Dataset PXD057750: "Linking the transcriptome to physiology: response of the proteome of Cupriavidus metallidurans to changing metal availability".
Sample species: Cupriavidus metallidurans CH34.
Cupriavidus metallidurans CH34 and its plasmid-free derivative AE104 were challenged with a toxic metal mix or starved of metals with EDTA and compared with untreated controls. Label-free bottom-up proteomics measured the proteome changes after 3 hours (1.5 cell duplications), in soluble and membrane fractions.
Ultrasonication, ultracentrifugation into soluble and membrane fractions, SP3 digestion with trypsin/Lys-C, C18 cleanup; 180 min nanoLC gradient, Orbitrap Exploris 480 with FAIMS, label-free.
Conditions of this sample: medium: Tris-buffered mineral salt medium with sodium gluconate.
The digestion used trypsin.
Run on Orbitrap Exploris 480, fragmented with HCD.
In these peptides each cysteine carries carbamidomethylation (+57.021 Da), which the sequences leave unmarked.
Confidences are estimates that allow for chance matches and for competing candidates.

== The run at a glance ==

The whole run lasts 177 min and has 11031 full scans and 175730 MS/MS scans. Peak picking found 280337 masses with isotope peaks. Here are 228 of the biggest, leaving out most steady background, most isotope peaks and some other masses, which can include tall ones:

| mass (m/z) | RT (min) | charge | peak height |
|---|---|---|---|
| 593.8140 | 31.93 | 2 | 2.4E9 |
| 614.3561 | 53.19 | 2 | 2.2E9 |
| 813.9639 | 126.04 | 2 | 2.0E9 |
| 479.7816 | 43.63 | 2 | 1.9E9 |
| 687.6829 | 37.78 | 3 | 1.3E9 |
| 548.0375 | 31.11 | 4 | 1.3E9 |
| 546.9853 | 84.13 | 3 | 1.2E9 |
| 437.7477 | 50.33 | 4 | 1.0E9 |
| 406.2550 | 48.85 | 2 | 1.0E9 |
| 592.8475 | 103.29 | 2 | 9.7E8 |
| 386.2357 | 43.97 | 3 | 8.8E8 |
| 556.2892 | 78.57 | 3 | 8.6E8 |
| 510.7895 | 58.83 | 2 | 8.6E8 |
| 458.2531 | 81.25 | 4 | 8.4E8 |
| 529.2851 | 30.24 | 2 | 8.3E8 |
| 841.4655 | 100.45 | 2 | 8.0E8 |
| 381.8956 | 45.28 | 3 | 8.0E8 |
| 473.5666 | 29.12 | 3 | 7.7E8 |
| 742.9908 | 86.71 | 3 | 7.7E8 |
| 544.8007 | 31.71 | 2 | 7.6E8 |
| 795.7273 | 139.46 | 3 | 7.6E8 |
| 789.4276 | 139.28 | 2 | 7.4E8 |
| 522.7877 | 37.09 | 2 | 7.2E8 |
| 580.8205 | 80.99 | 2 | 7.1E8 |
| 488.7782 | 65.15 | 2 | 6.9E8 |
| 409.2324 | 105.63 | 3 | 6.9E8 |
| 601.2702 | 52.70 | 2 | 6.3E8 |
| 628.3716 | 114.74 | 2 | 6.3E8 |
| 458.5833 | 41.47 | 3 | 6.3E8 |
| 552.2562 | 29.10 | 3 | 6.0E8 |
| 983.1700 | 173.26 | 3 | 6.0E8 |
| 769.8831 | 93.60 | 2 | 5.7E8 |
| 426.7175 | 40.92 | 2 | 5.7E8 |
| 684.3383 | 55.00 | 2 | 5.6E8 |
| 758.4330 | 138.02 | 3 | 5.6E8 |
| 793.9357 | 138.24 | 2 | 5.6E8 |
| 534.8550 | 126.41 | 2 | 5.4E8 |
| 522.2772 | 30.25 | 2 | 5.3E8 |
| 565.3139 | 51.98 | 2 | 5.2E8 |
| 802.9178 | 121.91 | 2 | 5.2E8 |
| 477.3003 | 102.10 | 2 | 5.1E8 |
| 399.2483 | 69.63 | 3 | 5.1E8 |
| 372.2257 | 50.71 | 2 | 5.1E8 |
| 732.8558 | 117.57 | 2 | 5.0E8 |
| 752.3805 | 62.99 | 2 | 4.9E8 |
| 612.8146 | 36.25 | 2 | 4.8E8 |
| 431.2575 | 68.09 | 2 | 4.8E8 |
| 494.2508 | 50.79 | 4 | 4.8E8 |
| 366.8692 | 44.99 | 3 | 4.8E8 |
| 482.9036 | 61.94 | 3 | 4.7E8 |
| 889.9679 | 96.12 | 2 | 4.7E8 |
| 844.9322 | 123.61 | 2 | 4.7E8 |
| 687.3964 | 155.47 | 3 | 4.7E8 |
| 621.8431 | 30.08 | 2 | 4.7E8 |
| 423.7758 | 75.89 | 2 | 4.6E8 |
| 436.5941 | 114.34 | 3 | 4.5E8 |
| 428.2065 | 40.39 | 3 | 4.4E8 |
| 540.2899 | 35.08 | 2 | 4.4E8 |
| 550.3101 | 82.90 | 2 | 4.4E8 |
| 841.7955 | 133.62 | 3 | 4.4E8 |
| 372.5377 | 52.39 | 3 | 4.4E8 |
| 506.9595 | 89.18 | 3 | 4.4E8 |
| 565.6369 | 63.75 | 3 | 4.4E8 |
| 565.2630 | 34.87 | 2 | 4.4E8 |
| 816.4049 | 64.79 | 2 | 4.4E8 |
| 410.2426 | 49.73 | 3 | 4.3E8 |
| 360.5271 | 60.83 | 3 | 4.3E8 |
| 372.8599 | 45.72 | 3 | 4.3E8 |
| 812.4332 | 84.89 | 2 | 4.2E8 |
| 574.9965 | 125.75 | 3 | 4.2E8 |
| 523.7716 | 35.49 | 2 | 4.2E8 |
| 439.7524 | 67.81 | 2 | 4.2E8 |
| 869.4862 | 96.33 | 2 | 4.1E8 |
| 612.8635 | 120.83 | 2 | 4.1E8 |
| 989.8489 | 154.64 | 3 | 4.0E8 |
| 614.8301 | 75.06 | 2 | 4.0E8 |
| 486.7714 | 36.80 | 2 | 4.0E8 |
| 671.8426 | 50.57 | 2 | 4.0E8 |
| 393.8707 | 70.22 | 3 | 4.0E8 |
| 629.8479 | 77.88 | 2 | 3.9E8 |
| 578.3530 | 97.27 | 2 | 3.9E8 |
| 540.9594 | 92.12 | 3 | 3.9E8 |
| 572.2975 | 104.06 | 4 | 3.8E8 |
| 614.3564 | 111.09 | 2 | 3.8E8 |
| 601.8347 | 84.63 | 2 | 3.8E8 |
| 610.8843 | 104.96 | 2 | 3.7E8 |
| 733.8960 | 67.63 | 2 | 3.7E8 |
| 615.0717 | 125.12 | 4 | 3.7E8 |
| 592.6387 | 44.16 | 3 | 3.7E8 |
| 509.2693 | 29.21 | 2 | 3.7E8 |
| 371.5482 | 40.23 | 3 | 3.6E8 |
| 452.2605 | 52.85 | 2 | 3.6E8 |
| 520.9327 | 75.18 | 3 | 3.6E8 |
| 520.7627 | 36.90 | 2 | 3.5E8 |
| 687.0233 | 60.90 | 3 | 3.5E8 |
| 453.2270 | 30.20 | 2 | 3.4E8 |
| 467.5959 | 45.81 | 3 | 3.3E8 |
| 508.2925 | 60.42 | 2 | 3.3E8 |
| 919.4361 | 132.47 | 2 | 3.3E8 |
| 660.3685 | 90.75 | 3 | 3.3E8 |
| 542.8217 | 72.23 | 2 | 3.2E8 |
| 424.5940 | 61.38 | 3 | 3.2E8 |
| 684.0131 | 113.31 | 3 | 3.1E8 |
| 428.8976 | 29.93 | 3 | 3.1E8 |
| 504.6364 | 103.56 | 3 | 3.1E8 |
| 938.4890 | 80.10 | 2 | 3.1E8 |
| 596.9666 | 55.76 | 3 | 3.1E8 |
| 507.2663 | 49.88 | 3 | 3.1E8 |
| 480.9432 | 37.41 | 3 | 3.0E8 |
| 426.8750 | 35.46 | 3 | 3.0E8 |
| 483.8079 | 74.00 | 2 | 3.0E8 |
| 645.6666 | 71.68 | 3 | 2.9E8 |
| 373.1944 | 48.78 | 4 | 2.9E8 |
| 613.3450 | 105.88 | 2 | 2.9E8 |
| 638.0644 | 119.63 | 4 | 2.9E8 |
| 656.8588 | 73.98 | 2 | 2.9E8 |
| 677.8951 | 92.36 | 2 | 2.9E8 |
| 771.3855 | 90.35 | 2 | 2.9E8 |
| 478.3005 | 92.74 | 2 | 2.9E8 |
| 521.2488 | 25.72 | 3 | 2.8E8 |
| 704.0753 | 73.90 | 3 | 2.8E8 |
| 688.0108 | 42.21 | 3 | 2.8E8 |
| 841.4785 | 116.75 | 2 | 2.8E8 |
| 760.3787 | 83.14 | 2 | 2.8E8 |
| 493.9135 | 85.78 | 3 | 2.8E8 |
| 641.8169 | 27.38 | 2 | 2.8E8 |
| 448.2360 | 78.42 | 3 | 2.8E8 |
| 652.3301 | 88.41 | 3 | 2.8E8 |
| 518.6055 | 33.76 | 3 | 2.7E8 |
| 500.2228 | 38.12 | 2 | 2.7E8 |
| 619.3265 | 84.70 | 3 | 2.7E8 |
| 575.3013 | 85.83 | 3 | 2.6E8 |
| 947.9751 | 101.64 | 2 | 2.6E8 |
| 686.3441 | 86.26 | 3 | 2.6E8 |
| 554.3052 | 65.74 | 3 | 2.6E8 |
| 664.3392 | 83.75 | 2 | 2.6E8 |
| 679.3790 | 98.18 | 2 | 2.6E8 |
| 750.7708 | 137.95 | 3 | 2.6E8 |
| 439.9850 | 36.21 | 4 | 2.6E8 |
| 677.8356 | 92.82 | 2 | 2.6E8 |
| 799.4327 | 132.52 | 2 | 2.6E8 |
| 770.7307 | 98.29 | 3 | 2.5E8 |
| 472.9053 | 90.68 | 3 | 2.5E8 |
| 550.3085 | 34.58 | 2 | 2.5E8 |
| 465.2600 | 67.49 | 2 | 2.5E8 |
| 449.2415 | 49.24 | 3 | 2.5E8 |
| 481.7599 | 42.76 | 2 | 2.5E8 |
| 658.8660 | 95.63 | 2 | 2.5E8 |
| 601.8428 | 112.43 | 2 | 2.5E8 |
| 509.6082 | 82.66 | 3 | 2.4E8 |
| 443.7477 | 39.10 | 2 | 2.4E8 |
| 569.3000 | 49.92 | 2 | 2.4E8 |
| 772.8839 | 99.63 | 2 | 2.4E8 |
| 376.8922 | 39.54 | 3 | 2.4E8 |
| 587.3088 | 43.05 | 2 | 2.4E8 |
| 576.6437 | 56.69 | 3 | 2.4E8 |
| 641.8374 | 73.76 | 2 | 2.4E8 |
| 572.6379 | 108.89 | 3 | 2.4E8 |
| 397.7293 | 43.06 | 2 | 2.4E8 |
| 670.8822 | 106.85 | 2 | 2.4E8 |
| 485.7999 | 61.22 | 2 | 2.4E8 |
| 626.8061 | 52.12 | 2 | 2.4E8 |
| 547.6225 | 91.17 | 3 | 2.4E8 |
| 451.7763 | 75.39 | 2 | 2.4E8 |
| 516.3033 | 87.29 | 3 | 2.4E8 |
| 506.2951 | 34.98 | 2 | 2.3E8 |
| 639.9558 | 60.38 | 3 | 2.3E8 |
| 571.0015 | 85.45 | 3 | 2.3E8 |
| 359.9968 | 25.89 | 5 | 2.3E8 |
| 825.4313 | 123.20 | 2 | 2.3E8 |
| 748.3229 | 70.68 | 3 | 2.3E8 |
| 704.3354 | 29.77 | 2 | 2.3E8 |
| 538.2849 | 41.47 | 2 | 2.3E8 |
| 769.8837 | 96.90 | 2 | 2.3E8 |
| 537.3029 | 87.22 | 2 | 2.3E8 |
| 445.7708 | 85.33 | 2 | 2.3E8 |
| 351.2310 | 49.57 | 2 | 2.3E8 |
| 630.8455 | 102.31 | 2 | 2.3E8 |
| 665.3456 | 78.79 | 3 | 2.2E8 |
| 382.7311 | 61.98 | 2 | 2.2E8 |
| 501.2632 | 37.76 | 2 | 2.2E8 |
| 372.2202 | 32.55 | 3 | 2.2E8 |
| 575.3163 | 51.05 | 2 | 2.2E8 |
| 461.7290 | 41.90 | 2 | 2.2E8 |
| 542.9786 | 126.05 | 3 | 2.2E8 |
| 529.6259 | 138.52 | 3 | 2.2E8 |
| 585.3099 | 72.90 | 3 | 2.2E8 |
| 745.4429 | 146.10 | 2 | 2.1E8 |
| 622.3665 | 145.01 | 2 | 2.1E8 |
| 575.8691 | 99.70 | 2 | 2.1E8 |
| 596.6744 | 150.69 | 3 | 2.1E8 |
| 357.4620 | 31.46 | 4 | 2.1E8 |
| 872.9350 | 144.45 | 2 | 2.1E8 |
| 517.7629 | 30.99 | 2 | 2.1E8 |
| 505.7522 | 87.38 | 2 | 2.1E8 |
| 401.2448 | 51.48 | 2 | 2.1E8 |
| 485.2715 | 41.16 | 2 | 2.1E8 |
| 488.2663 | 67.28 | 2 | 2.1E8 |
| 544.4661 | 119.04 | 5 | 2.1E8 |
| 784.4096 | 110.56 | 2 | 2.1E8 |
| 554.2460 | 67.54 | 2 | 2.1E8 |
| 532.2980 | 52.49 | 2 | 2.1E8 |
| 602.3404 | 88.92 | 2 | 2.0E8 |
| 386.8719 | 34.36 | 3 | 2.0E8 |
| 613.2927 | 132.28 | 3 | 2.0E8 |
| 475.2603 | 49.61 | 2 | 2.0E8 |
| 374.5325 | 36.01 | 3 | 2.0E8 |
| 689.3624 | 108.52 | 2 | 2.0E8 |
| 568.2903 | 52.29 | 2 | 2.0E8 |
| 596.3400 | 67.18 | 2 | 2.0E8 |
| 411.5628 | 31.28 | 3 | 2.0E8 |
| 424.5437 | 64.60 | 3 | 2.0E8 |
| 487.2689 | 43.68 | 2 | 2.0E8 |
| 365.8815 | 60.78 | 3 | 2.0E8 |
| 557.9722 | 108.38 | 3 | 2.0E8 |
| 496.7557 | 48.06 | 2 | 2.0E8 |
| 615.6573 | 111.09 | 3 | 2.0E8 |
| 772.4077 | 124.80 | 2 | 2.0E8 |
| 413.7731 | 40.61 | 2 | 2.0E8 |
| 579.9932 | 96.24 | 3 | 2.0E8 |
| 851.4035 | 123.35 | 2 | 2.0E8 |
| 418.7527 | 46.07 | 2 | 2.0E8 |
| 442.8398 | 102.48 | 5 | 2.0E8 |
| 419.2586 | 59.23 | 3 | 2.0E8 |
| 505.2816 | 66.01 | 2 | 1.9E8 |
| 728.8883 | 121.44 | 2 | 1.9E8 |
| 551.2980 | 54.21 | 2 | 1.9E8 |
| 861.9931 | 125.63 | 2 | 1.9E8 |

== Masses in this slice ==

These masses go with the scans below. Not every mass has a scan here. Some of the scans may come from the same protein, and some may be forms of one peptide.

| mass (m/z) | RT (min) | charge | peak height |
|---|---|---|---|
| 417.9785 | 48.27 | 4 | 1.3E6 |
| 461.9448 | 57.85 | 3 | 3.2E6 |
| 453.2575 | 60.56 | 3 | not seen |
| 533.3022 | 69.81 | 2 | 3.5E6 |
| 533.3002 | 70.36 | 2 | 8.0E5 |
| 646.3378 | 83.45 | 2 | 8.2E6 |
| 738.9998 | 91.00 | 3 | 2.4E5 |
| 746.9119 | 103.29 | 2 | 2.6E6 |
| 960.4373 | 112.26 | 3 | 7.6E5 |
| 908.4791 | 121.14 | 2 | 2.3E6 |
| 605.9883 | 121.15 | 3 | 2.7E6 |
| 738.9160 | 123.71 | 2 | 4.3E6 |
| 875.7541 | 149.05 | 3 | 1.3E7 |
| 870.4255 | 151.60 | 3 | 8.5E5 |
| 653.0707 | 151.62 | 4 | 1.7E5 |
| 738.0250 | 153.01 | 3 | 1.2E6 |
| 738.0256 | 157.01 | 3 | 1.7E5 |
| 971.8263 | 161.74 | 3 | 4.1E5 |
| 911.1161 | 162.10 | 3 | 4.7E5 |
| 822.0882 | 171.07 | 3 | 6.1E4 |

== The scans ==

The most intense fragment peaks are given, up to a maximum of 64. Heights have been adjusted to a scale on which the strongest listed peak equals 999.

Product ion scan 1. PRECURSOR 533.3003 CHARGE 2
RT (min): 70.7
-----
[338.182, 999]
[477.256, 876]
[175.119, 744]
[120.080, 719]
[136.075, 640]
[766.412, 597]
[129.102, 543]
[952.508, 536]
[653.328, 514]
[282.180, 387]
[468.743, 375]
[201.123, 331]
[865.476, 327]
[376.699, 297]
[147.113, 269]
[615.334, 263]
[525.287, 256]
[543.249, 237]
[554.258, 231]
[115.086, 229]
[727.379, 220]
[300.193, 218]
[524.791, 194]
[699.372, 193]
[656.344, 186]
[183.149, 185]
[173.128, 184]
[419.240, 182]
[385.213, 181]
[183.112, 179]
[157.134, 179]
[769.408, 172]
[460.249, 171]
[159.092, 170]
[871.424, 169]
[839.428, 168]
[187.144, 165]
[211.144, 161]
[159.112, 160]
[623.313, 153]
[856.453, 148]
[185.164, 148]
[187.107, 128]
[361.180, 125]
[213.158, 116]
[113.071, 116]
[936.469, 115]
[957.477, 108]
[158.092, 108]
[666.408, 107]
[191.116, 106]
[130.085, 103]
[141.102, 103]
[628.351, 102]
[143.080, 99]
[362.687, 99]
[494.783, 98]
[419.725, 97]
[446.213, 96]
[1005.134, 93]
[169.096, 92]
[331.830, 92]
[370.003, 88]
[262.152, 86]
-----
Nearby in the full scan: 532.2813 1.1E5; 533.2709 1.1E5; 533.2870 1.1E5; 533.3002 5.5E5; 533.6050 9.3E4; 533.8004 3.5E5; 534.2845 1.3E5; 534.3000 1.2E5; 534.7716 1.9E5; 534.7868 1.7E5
Top candidate: ISVLVTDYR [confident, 99%]
Assigned peaks: y2 = 338.182, y1 = 175.119, imm. Y = 136.075, y6 = 766.412, y8 = 952.508, y5 = 653.328, b3-H2O = 282.180, b2 = 201.123, y7 = 865.476, y4 = 554.258, b3 = 300.193, prec-NH3(2+) = 524.791, a2 = 173.128, b2-H2O = 183.112, y1-NH3 = 158.092
Probably mixed in: REGAELAFTYVGER [z=3] - y3 = 361.180, y4 = 460.249, b5 = 543.249, y5 = 623.313, y7 = 871.424

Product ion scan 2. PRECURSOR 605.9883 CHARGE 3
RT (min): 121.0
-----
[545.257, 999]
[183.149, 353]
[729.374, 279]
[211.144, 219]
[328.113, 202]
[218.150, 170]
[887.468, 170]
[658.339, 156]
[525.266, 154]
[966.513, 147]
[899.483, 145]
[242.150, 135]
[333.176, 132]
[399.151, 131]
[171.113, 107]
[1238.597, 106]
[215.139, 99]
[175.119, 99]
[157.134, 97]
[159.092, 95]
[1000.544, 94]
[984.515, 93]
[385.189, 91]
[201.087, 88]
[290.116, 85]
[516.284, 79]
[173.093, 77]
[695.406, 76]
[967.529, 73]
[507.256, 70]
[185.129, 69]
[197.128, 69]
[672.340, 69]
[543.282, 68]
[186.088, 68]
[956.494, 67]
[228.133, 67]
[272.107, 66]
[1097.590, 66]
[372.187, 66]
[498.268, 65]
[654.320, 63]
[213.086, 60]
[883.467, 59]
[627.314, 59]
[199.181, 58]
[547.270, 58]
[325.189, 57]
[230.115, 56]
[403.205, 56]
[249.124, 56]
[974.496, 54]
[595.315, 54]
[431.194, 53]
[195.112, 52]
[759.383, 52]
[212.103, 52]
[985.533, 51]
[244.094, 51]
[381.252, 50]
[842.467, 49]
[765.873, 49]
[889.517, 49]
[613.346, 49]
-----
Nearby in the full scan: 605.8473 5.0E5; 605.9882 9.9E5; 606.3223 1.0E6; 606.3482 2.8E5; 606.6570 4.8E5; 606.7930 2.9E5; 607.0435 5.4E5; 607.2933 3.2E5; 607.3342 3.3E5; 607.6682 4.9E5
Top candidate: EALQTFVQGLAIPDDAK [confident, 99%]
Assigned peaks: y5 = 545.257, y7 = 729.374, int. PDD = 328.113, y2 = 218.150, y6 = 658.339, b5-H2O = 525.266, y9 = 899.483, int. GLA = 242.150, y3 = 333.176, int. PDDA = 399.151, b2 = 201.087, a2 = 173.093, b6-H2O = 672.340, b5 = 543.282, b9-H2O = 956.494, b9 = 974.496, y8 = 842.467

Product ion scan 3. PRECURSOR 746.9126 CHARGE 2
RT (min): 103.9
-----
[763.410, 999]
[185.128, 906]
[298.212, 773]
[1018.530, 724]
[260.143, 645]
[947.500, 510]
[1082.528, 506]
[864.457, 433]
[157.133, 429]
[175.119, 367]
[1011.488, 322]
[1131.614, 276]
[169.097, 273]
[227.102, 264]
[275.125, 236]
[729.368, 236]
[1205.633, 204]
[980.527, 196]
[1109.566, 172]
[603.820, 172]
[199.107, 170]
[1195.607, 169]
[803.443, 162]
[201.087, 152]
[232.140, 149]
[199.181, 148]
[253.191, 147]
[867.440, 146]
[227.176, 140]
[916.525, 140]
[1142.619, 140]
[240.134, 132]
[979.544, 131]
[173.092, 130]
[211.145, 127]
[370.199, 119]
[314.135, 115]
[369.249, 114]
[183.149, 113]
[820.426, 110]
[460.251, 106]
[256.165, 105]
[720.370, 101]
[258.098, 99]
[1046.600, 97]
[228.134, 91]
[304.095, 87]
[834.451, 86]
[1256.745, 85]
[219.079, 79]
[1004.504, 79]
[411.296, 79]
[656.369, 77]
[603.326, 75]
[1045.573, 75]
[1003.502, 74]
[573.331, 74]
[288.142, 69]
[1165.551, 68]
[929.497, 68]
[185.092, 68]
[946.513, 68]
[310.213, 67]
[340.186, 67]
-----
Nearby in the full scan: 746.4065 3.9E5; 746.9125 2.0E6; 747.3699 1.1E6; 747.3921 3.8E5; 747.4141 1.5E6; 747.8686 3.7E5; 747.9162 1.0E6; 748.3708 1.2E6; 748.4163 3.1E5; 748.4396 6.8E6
Top candidate: ALLLAM[Oxidation]TPASYIGR [confident, 99%]
Assigned peaks: y7 = 763.410, b2 = 185.128, b3 = 298.212, y10-CH4SO = 1018.530, y10 = 1082.528, y8 = 864.457, a2 = 157.133, y1 = 175.119, y9 = 1011.488, y11-CH4SO = 1131.614, y11 = 1195.607, y2 = 232.140, b4 = 411.296
Probably mixed in: AESPELFM[Oxidation]LGLDR [z=2] - b2 = 201.087, y4 = 460.251, y5 = 573.331, y6 = 720.370, y7 = 867.440, y8 = 980.527, y9 = 1109.566

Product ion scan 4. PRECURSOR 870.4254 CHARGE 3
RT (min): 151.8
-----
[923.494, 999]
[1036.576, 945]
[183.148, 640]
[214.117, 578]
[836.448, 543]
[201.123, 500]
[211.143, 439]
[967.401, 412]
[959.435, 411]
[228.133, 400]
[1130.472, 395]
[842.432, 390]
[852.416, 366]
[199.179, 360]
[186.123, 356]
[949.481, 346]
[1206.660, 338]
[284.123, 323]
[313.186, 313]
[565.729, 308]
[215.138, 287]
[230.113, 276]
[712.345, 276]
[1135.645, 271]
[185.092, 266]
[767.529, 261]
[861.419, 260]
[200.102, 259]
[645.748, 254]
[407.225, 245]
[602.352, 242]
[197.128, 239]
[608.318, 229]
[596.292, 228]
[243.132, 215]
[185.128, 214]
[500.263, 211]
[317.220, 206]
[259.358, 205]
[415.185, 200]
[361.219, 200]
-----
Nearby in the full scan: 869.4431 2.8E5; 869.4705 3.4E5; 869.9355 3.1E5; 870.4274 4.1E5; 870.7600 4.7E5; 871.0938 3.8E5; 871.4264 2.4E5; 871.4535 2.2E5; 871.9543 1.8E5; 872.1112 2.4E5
Top candidate: AAGAMHDNAQYCLAVLSSFLQSVR [fairly confident, 90%]
Assigned peaks: y8 = 923.494, y9 = 1036.576, y7 = 836.448, b10 = 967.401, b11 = 1130.472, b11(2+) = 565.729, y10 = 1135.645, b3 = 200.102, b12(2+) = 645.748, y5 = 602.352, y3 = 361.219

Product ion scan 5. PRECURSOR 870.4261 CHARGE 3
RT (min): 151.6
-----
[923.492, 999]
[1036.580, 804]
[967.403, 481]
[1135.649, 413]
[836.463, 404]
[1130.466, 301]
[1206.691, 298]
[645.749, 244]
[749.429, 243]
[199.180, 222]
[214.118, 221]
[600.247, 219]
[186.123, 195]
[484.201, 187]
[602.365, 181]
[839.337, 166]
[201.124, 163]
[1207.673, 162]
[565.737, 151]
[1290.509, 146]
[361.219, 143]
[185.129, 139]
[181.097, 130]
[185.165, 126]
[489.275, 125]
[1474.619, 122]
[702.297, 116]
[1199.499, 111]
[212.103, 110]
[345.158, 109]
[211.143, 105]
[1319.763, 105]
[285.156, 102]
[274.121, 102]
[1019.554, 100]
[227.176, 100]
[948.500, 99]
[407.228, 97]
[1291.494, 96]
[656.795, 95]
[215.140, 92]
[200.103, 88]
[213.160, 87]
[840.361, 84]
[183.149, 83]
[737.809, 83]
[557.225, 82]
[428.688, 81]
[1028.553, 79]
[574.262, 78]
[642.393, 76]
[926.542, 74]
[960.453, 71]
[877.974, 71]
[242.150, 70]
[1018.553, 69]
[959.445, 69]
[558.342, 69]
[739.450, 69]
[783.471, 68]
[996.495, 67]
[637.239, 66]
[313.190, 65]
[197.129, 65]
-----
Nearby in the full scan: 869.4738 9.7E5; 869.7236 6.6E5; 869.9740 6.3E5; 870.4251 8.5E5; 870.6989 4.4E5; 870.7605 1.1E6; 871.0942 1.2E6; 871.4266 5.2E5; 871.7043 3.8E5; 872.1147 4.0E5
Same precursor as scan 4 and at about the same time. The peaks in common include scan 4's b11(2+), b12(2+), y3, y5, y7, y8, y9 and y10.
Top candidate: AAGAMHDNAQYCLAVLSSFLQSVR [confident, 99%]
Assigned peaks: y8 = 923.492, y9 = 1036.580, b10 = 967.403, y10 = 1135.649, y7 = 836.463, b11 = 1130.466, y11 = 1206.691, b12(2+) = 645.749, y6 = 749.429, b10(2+) = 484.201, y5 = 602.365, b9 = 839.337, int. LS = 201.124, b11(2+) = 565.737, b12 = 1290.509, y3 = 361.219, int. LA = 185.129, int. VL-CO = 185.165, y4 = 489.275, b14 = 1474.619, b13(2+) = 702.297, int. CLA = 345.158, y12 = 1319.763, int. CL = 274.121, y9-NH3 = 1019.554, b3 = 200.103, int. VL = 213.160, b14(2+) = 737.809, b11-NH3(2+) = 557.225, int. LQ = 242.150, y9-H2O = 1018.553, b12-NH3(2+) = 637.239

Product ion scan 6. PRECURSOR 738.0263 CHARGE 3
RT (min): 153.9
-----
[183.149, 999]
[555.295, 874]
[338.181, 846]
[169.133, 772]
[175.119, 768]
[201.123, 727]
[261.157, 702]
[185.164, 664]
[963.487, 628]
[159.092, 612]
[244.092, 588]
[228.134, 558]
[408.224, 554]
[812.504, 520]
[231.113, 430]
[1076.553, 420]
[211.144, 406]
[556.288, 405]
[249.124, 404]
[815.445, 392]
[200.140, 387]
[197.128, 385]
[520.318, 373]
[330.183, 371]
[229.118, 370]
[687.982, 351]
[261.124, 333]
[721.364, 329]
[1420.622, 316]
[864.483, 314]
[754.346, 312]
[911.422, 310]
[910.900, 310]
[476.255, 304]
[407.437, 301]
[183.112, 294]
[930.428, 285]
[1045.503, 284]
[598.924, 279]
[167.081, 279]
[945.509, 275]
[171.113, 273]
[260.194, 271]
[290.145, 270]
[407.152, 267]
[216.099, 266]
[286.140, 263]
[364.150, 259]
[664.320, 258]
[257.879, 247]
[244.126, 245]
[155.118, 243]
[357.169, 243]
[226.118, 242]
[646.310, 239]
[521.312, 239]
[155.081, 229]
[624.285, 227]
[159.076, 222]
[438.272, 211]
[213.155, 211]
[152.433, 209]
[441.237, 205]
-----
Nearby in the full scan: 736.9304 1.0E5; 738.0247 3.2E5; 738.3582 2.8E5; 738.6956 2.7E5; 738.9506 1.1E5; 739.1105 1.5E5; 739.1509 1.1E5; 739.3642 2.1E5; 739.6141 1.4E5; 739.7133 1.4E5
Top candidate: FTVQYDIQDASEFLFFNK [fairly confident, 90%]
Assigned peaks: y4 = 555.295, y2 = 261.157, y3 = 408.224, b2-H2O = 231.113, b2 = 249.124, y6 = 815.445, b3-H2O = 330.183, y12-NH3(2+) = 721.364, b6 = 754.346, b4 = 476.255, int. SEF = 364.150, y11-H2O(2+) = 664.320, y2-NH3 = 244.126

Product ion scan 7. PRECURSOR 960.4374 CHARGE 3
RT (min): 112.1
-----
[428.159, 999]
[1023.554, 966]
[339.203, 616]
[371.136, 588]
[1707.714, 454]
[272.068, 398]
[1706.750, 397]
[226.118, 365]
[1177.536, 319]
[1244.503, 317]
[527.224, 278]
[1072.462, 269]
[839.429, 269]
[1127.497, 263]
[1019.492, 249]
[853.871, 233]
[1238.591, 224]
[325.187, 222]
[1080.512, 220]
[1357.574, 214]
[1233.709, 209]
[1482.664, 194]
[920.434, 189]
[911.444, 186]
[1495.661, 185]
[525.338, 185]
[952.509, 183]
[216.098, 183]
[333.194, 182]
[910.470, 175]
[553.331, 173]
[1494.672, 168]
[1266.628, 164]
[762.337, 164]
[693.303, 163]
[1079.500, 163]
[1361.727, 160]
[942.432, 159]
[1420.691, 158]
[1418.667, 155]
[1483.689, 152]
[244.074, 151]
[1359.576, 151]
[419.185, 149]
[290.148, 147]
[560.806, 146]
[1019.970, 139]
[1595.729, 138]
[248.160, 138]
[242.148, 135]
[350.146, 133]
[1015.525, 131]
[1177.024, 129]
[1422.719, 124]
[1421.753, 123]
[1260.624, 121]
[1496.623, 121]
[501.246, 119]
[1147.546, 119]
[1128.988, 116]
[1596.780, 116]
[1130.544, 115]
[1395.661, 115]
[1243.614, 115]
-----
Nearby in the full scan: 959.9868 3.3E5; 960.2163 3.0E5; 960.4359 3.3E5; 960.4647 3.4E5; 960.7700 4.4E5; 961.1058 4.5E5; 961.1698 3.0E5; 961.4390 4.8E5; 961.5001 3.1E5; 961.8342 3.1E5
Top candidate: not identified

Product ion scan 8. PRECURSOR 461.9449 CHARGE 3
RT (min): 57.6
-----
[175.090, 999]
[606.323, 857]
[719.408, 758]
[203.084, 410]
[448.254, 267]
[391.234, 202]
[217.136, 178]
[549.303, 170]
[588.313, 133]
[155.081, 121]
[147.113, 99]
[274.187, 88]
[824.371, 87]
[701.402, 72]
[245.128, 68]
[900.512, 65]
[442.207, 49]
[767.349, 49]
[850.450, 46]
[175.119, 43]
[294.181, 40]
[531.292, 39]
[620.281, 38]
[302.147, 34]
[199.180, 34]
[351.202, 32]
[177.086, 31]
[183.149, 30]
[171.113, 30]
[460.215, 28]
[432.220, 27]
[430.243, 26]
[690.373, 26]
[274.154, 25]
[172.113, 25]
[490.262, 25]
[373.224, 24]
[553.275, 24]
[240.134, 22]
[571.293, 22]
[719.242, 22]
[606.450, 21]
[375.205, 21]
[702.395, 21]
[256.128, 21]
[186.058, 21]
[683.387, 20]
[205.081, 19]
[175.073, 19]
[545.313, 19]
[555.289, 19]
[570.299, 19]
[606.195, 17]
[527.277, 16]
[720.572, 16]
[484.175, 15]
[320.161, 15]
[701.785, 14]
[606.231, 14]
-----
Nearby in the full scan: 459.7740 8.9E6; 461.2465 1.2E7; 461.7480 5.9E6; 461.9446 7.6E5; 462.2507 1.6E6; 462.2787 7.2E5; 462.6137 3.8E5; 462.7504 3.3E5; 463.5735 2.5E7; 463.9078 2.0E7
Top candidate: ILEKPITVTDVR [tentative, 50%]
Assigned peaks: y2 = 274.187, y8 = 900.512, y1 = 175.119, a2 = 199.180, y6 = 690.373, y4 = 490.262
Probably mixed in: AMIGTGPFK [z=2] - y1 = 147.113, b2 = 203.084, y2 = 294.181, y3 = 391.234, y4 = 448.254, y5 = 549.303, y6 = 606.323, y7 = 719.408, y8 = 850.450

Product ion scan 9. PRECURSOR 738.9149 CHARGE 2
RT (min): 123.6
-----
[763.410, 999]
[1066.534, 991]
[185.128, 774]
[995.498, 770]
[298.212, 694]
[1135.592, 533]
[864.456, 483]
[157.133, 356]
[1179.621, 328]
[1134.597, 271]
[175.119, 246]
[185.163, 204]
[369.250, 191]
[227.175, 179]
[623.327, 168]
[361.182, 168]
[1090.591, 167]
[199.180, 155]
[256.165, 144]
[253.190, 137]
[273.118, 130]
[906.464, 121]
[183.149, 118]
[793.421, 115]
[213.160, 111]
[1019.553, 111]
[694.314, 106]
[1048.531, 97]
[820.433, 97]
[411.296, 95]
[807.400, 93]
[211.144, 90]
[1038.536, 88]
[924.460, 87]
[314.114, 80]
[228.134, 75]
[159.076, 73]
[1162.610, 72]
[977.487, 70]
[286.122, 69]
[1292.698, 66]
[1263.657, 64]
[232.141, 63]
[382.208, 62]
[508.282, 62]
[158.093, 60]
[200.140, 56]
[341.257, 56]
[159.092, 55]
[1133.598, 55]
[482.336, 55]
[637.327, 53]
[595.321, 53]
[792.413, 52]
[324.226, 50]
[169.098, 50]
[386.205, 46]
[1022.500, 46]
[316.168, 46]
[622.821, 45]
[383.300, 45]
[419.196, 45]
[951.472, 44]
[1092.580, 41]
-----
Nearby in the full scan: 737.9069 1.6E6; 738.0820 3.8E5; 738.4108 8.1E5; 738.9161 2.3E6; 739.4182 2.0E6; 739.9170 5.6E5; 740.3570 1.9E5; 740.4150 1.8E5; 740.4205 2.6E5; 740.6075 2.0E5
Relative to scan 3, the neutral mass is about 16.00 Da lighter. The peaks in common include scan 3's b2, b3, b4, y1, y2, y7 and y8. Moved by the same mass: scan 3's y9 to 995.498, y10 to 1066.534, y11 to 1179.621.
Top candidate: ALLLAMTPASYIGR [confident, 99%]
Assigned peaks: y7 = 763.410, y10 = 1066.534, b2 = 185.128, y9 = 995.498, b3 = 298.212, y8 = 864.456, a2 = 157.133, y11 = 1179.621, y1 = 175.119, int. LL = 227.175, int. LL-CO = 199.180, y10-H2O = 1048.531, b4 = 411.296, int. AS = 159.076, y9-H2O = 977.487, y12 = 1292.698, y2 = 232.141, y7(2+) = 382.208, y4 = 508.282, y1-NH3 = 158.093, b5 = 482.336, y5 = 595.321, int. PA = 169.098, int. LAM = 316.168, a4 = 383.300

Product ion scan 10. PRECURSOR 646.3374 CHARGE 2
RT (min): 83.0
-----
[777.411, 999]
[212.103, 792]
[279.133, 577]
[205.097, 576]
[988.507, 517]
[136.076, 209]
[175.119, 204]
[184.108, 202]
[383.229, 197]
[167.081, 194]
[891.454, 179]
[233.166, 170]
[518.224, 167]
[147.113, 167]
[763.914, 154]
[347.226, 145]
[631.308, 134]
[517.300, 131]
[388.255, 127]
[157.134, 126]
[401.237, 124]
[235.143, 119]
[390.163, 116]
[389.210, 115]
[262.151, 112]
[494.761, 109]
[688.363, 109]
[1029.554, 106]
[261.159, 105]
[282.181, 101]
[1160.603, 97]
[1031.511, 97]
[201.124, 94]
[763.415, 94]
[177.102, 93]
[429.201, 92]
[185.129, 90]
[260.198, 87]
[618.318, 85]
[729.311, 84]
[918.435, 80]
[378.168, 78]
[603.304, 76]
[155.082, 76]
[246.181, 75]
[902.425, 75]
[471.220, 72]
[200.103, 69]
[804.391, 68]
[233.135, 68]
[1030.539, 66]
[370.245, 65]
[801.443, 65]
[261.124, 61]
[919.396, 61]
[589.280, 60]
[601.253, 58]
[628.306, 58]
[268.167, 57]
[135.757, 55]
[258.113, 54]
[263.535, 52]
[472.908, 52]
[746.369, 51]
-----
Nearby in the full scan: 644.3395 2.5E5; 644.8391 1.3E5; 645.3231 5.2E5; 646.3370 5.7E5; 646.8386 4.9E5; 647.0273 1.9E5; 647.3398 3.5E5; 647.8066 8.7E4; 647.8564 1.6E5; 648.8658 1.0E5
Top candidate: FGVPNPYEQLK [confident, 99%]
Assigned peaks: y6 = 777.411, b2 = 205.097, y8 = 988.507, imm. Y = 136.076, y7 = 891.454, int. PYEQ = 518.224, y1 = 147.113, int. PYEQL = 631.308, y4 = 517.300, y3 = 388.255, int. PYE = 390.163, y6(2+) = 389.210, y8(2+) = 494.761, a2 = 177.102, y2 = 260.198, y3-H2O = 370.245

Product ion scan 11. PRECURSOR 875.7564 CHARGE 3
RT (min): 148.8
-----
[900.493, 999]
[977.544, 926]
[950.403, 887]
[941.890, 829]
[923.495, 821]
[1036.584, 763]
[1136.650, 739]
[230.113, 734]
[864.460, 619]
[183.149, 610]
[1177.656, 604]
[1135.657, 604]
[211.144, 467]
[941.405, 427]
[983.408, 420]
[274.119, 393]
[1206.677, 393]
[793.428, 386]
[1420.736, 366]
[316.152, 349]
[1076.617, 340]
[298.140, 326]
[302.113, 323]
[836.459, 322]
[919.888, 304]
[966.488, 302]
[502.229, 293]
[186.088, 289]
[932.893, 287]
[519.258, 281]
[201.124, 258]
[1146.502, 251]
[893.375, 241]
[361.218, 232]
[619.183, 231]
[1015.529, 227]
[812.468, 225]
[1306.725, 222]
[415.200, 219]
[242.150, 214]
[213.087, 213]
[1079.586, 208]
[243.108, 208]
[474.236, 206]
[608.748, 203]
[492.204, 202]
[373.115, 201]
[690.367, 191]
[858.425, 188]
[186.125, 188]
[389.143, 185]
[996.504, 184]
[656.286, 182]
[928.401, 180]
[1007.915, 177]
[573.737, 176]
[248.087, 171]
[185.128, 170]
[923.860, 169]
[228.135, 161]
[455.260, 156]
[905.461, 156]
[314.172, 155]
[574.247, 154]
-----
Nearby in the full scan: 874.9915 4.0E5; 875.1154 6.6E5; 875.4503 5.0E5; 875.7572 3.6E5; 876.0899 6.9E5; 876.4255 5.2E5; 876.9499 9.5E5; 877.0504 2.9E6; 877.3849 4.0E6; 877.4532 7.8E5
Relative to scan 5, the neutral mass is about 15.99 Da heavier. Shared peaks include scan 5's y3, y7, y8, y9, y10 and y11. Shifted by that mass, divided by the ion's charge: that scan's b10 to 983.408, b10(2+) to 492.204, b11(2+) to 573.737.
Top candidate: AAGAM[Oxidation]HDNAQYCLAVLSSFLQSVR [fairly confident, 90%]
Assigned peaks: y8 = 923.495, y9 = 1036.584, y10 = 1135.657, b10 = 983.408, y11 = 1206.677, y7 = 836.459, y3 = 361.218, b10(2+) = 492.204, b11(2+) = 573.737

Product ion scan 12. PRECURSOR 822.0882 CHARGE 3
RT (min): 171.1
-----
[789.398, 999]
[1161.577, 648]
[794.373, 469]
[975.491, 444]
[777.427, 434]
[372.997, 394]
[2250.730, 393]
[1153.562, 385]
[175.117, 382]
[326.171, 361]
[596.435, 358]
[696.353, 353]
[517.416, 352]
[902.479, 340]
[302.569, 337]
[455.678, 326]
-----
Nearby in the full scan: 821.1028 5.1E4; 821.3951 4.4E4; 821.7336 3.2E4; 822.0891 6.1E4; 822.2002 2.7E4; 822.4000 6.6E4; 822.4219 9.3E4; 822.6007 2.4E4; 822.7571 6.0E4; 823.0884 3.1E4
Top candidate: LGFM[Oxidation]TDIPLDAISTALPEMLSGR [tentative, 60%]
Assigned peaks: y7 = 789.398, y11 = 1161.577, b7 = 794.373, y1 = 175.117, int. DIP = 326.171, y8 = 902.479

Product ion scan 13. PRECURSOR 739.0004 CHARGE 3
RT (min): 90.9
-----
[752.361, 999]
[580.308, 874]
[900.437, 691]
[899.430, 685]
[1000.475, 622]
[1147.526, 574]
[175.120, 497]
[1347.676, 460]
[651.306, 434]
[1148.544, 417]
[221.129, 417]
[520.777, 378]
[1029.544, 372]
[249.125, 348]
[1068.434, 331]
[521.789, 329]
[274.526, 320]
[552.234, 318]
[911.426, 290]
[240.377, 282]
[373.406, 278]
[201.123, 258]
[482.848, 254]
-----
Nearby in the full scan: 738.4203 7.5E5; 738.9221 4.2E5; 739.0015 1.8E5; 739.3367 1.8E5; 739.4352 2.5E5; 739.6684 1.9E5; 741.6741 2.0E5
Top candidate: AADNQMTHAQFTFGDLYER [fairly confident, 90%]
Assigned peaks: y6 = 752.361, y4 = 580.308, y7 iso1 = 900.437, y7 = 899.430, y8 = 1000.475, y9 = 1147.526, y1 = 175.120, int. FT-CO = 221.129, int. FT = 249.125, b10 = 1068.434

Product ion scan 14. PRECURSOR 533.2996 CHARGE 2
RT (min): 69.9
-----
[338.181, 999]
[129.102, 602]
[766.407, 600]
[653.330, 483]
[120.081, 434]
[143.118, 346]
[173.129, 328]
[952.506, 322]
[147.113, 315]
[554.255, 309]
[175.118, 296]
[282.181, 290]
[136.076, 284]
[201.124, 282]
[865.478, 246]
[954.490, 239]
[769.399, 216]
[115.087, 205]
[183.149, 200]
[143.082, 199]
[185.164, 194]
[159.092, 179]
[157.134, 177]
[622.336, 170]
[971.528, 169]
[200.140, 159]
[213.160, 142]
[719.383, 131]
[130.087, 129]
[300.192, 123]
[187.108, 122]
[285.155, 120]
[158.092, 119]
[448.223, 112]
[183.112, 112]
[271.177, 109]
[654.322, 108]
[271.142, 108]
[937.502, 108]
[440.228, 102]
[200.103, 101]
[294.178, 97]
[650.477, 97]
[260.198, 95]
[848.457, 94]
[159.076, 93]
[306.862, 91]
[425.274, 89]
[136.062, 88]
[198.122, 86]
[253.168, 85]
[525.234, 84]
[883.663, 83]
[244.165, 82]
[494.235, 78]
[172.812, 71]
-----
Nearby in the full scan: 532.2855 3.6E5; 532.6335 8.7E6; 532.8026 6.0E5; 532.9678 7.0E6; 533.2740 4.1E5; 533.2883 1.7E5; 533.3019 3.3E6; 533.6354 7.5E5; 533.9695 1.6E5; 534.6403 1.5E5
The same precursor as scan 1. Recurring here: that scan's b3, y1, y2, y4, y5, y6, y7 and y8.
Top candidate: ISVLVTDYR [confident, 99%]
Assigned peaks: y2 = 338.181, y6 = 766.407, y5 = 653.330, a2 = 173.129, y8 = 952.506, y4 = 554.255, y1 = 175.118, b3-H2O = 282.181, imm. Y = 136.076, b2 = 201.124, y7 = 865.478, int. VL-CO = 185.164, int. VL = 213.160, b3 = 300.192, int. SV = 187.108, y1-NH3 = 158.092, b2-H2O = 183.112, y7-NH3 = 848.457

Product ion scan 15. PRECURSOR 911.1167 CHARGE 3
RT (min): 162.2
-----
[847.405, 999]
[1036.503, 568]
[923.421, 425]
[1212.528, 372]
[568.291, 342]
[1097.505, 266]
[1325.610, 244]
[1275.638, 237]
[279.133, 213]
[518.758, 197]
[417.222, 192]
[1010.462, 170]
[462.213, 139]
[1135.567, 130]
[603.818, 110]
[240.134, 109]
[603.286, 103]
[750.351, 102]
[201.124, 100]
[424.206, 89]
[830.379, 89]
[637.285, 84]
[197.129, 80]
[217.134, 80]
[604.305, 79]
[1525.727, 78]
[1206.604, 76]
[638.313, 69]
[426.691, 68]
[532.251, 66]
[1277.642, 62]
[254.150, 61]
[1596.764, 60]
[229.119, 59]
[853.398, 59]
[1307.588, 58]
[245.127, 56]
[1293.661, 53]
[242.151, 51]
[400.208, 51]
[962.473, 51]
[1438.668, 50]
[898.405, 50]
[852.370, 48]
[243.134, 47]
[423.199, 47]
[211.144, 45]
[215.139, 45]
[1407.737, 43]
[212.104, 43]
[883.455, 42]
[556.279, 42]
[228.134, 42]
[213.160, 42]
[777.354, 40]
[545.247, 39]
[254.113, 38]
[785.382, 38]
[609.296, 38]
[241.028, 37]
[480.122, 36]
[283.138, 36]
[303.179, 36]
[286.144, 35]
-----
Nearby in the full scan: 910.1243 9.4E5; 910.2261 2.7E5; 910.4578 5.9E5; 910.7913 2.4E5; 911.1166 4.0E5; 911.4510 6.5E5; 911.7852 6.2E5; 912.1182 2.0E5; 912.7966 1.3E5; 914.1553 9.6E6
Top candidate: PGPGNDVSAGALVASLLDSYPFADNQR [confident, 99%]
Assigned peaks: y7 = 847.405, b12 = 1036.503, b11 = 923.421, y10 = 1212.528, y9 = 1097.505, y11 = 1325.610, b15-H2O = 1275.638, y3 = 417.222, y8 = 1010.462, b13 = 1135.567, y5 = 603.286, y6 = 750.351, int. SL = 201.124, y7(2+) = 424.206, y7-NH3 = 830.379, b7 = 637.285, int. PF-CO = 217.134, y13 = 1525.727, b14 = 1206.604, y4 = 532.251, y14 = 1596.764, int. LD = 229.119, y11-H2O = 1307.588, int. PF = 245.127, b15 = 1293.661, int. GAL = 242.151, y12 = 1438.668, b10 = 852.370, b5 = 423.199, int. GPG = 212.104, int. LV = 213.160, b9-H2O = 777.354, a7 = 609.296, y2 = 303.179

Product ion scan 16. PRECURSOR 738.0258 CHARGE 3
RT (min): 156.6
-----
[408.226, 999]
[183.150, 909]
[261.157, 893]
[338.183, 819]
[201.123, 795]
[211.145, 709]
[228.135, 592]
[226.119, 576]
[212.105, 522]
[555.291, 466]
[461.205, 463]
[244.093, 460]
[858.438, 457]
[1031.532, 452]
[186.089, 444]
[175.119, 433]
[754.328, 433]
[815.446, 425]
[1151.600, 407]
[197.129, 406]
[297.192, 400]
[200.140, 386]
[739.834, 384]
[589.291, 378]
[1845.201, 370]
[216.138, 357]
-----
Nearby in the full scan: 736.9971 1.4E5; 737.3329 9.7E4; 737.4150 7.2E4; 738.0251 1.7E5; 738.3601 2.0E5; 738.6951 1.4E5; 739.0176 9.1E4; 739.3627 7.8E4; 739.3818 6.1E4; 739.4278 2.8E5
Same precursor as scan 6, but 3 min later. Shared peaks include that scan's b6, y2, y3, y4 and y6.
Top candidate: FTVQYDIQDASEFLFFNK [fairly confident, 90%]
Assigned peaks: y3 = 408.226, y2 = 261.157, y4 = 555.291, y8 = 1031.532, b6 = 754.328, y6 = 815.446

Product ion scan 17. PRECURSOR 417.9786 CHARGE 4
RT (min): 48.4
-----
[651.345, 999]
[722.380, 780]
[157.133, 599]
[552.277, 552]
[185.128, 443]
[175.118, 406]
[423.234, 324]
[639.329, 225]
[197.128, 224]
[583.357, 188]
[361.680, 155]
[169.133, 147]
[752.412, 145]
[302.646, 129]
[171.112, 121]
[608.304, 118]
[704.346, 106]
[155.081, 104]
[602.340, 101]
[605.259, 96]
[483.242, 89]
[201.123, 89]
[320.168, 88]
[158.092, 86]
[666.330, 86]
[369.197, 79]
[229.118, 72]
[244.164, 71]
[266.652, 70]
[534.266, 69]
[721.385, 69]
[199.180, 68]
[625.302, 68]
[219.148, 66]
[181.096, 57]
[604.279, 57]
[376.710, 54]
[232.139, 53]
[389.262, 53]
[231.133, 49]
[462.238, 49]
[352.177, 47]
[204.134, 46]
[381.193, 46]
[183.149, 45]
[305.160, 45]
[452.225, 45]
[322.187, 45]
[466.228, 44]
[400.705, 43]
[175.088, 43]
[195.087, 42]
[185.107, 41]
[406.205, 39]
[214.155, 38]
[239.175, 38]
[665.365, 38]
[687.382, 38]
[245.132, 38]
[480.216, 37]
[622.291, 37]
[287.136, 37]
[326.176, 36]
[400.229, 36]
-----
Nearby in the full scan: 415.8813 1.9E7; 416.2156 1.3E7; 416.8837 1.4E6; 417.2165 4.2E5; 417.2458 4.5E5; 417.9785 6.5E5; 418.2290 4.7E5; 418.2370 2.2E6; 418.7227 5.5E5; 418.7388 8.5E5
Top candidate: QLAGHDVPVIGVNHGR [fairly confident, 90%]
Assigned peaks: y1 = 175.118, y6 = 639.329, y7 = 752.412, b6-H2O(2+) = 302.646, y4 = 483.242, y6(2+) = 320.168, y1-NH3 = 158.092, y3 = 369.197, b6-H2O = 604.279, y7(2+) = 376.710, y2 = 232.139, b8-H2O(2+) = 400.705, a2 = 214.155, b5-H2O(2+) = 245.132, b6 = 622.291

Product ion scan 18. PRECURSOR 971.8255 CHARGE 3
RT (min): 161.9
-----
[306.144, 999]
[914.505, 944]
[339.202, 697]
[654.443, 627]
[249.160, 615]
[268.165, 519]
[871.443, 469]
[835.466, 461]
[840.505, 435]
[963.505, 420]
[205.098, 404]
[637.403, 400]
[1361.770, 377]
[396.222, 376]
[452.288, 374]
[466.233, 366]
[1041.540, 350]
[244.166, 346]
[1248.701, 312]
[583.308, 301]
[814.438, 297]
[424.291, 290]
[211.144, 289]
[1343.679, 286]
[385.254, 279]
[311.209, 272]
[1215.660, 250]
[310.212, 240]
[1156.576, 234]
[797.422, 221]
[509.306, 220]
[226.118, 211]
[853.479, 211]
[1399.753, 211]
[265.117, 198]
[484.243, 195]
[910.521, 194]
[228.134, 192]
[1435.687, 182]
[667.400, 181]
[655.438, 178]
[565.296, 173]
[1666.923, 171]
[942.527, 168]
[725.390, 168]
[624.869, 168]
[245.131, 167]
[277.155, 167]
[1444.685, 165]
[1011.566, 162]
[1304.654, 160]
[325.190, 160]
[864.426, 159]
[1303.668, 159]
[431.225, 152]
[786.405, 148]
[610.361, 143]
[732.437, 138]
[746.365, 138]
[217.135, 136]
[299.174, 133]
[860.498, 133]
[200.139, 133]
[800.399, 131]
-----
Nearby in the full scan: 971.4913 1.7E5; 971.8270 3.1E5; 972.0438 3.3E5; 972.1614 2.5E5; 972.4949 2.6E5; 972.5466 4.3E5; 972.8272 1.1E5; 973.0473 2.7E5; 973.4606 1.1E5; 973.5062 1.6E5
Top candidate: VMQSFGGGIRIASASGAGTTVTLDFPNMK [tentative, 45%]
Assigned peaks: y10(2+) = 583.308, b11-NH3(2+) = 565.296, y4(2+) = 245.131, b13 = 1304.654, y7 = 864.426

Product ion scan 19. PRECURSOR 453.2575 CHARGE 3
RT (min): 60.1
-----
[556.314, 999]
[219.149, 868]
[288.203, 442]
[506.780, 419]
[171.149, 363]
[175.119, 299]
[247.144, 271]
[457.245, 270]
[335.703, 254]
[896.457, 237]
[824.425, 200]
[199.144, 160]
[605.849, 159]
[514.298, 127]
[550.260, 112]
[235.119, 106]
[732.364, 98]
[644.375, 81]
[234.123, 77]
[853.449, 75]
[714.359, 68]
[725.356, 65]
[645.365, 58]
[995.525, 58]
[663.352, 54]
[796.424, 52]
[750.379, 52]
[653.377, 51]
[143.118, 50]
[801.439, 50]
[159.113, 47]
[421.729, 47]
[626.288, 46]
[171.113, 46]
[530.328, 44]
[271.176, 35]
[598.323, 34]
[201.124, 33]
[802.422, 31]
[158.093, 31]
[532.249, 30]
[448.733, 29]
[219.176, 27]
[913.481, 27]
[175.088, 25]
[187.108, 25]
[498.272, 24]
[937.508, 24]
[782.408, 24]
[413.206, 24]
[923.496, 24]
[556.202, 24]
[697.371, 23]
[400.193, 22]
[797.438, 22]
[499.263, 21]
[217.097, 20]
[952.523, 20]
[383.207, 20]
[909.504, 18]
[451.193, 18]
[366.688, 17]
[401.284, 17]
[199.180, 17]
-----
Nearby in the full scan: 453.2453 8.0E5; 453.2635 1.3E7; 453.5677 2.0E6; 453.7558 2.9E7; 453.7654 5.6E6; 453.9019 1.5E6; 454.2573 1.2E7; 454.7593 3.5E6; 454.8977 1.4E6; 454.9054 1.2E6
Top candidate: FVVVAGDRPEIR [confident, 99%]
Assigned peaks: y10(2+) = 556.314, a2 = 219.149, y2 = 288.203, y9(2+) = 506.780, int. VV-CO = 171.149, y1 = 175.119, b2 = 247.144, y8(2+) = 457.245, y5(2+) = 335.703, y8-NH3 = 896.457, int. VV = 199.144, y11(2+) = 605.849, y4 = 514.298, y9-NH3 = 995.525, y5-NH3 = 653.377, int. VA-CO = 143.118, y7(2+) = 421.729, int. VA = 171.113, y2-NH3 = 271.176, y1-NH3 = 158.093, y8-NH3(2+) = 448.733, y8 = 913.481, y9-NH3(2+) = 498.272, int. AGDR = 400.193

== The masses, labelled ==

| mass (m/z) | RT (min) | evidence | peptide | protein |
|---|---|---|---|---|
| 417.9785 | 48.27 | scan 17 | QLAGHDVPVIGVNHGR | nadK |
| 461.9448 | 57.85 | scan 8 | ILEKPITVTDVR (only a guess) | phcR, if the peptide is right |
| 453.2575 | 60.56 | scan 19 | FVVVAGDRPEIR | phcR |
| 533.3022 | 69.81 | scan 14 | ISVLVTDYR | phcR |
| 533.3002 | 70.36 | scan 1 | ISVLVTDYR | phcR |
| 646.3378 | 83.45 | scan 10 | FGVPNPYEQLK | purB |
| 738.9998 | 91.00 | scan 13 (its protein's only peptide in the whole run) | AADNQMTHAQFTFGDLYER | TPR repeat protein, SEL1 subfamily (Q1LSE7) (rests on one peptide) |
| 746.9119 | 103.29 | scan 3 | ALLLAM[Oxidation]TPASYIGR | purB |
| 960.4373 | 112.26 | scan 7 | no label | - |
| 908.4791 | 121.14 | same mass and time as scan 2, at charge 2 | EALQTFVQGLAIPDDAK | purB |
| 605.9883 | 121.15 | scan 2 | EALQTFVQGLAIPDDAK | purB |
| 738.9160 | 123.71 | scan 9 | ALLLAMTPASYIGR | purB |
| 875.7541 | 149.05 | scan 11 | AAGAM[Oxidation]HDNAQYCLAVLSSFLQSVR | phcR |
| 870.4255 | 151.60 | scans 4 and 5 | AAGAMHDNAQYCLAVLSSFLQSVR | phcR |
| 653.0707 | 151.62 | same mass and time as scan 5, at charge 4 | AAGAMHDNAQYCLAVLSSFLQSVR | phcR |
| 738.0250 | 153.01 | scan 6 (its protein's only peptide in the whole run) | FTVQYDIQDASEFLFFNK | hflK (rests on one peptide) |
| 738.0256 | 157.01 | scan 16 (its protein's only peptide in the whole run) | FTVQYDIQDASEFLFFNK | hflK (rests on one peptide) |
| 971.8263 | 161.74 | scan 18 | VMQSFGGGIRIASASGAGTTVTLDFPNMK (only a guess) | phcR, if the peptide is right |
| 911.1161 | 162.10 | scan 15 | PGPGNDVSAGALVASLLDSYPFADNQR | phcR |
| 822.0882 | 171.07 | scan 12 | LGFM[Oxidation]TDIPLDAISTALPEMLSGR (uncertain) | nadK, if the peptide is right |

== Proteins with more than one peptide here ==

- Scans 1, 4, 5, 11, 14, 15 and 19: 4 peptides of histidine kinase (phcR, Q1LJ53). These scans cover residues 55-63, 187-210, 220-246 and 291-302 of its 378 residues. Scans 8 and 18 may belong here too.
- Scans 2, 3, 9 and 10: 3 peptides of Adenylosuccinate lyase (purB, Q1LJ47). These scans cover residues 399-409 and 420-450 of its 458 residues.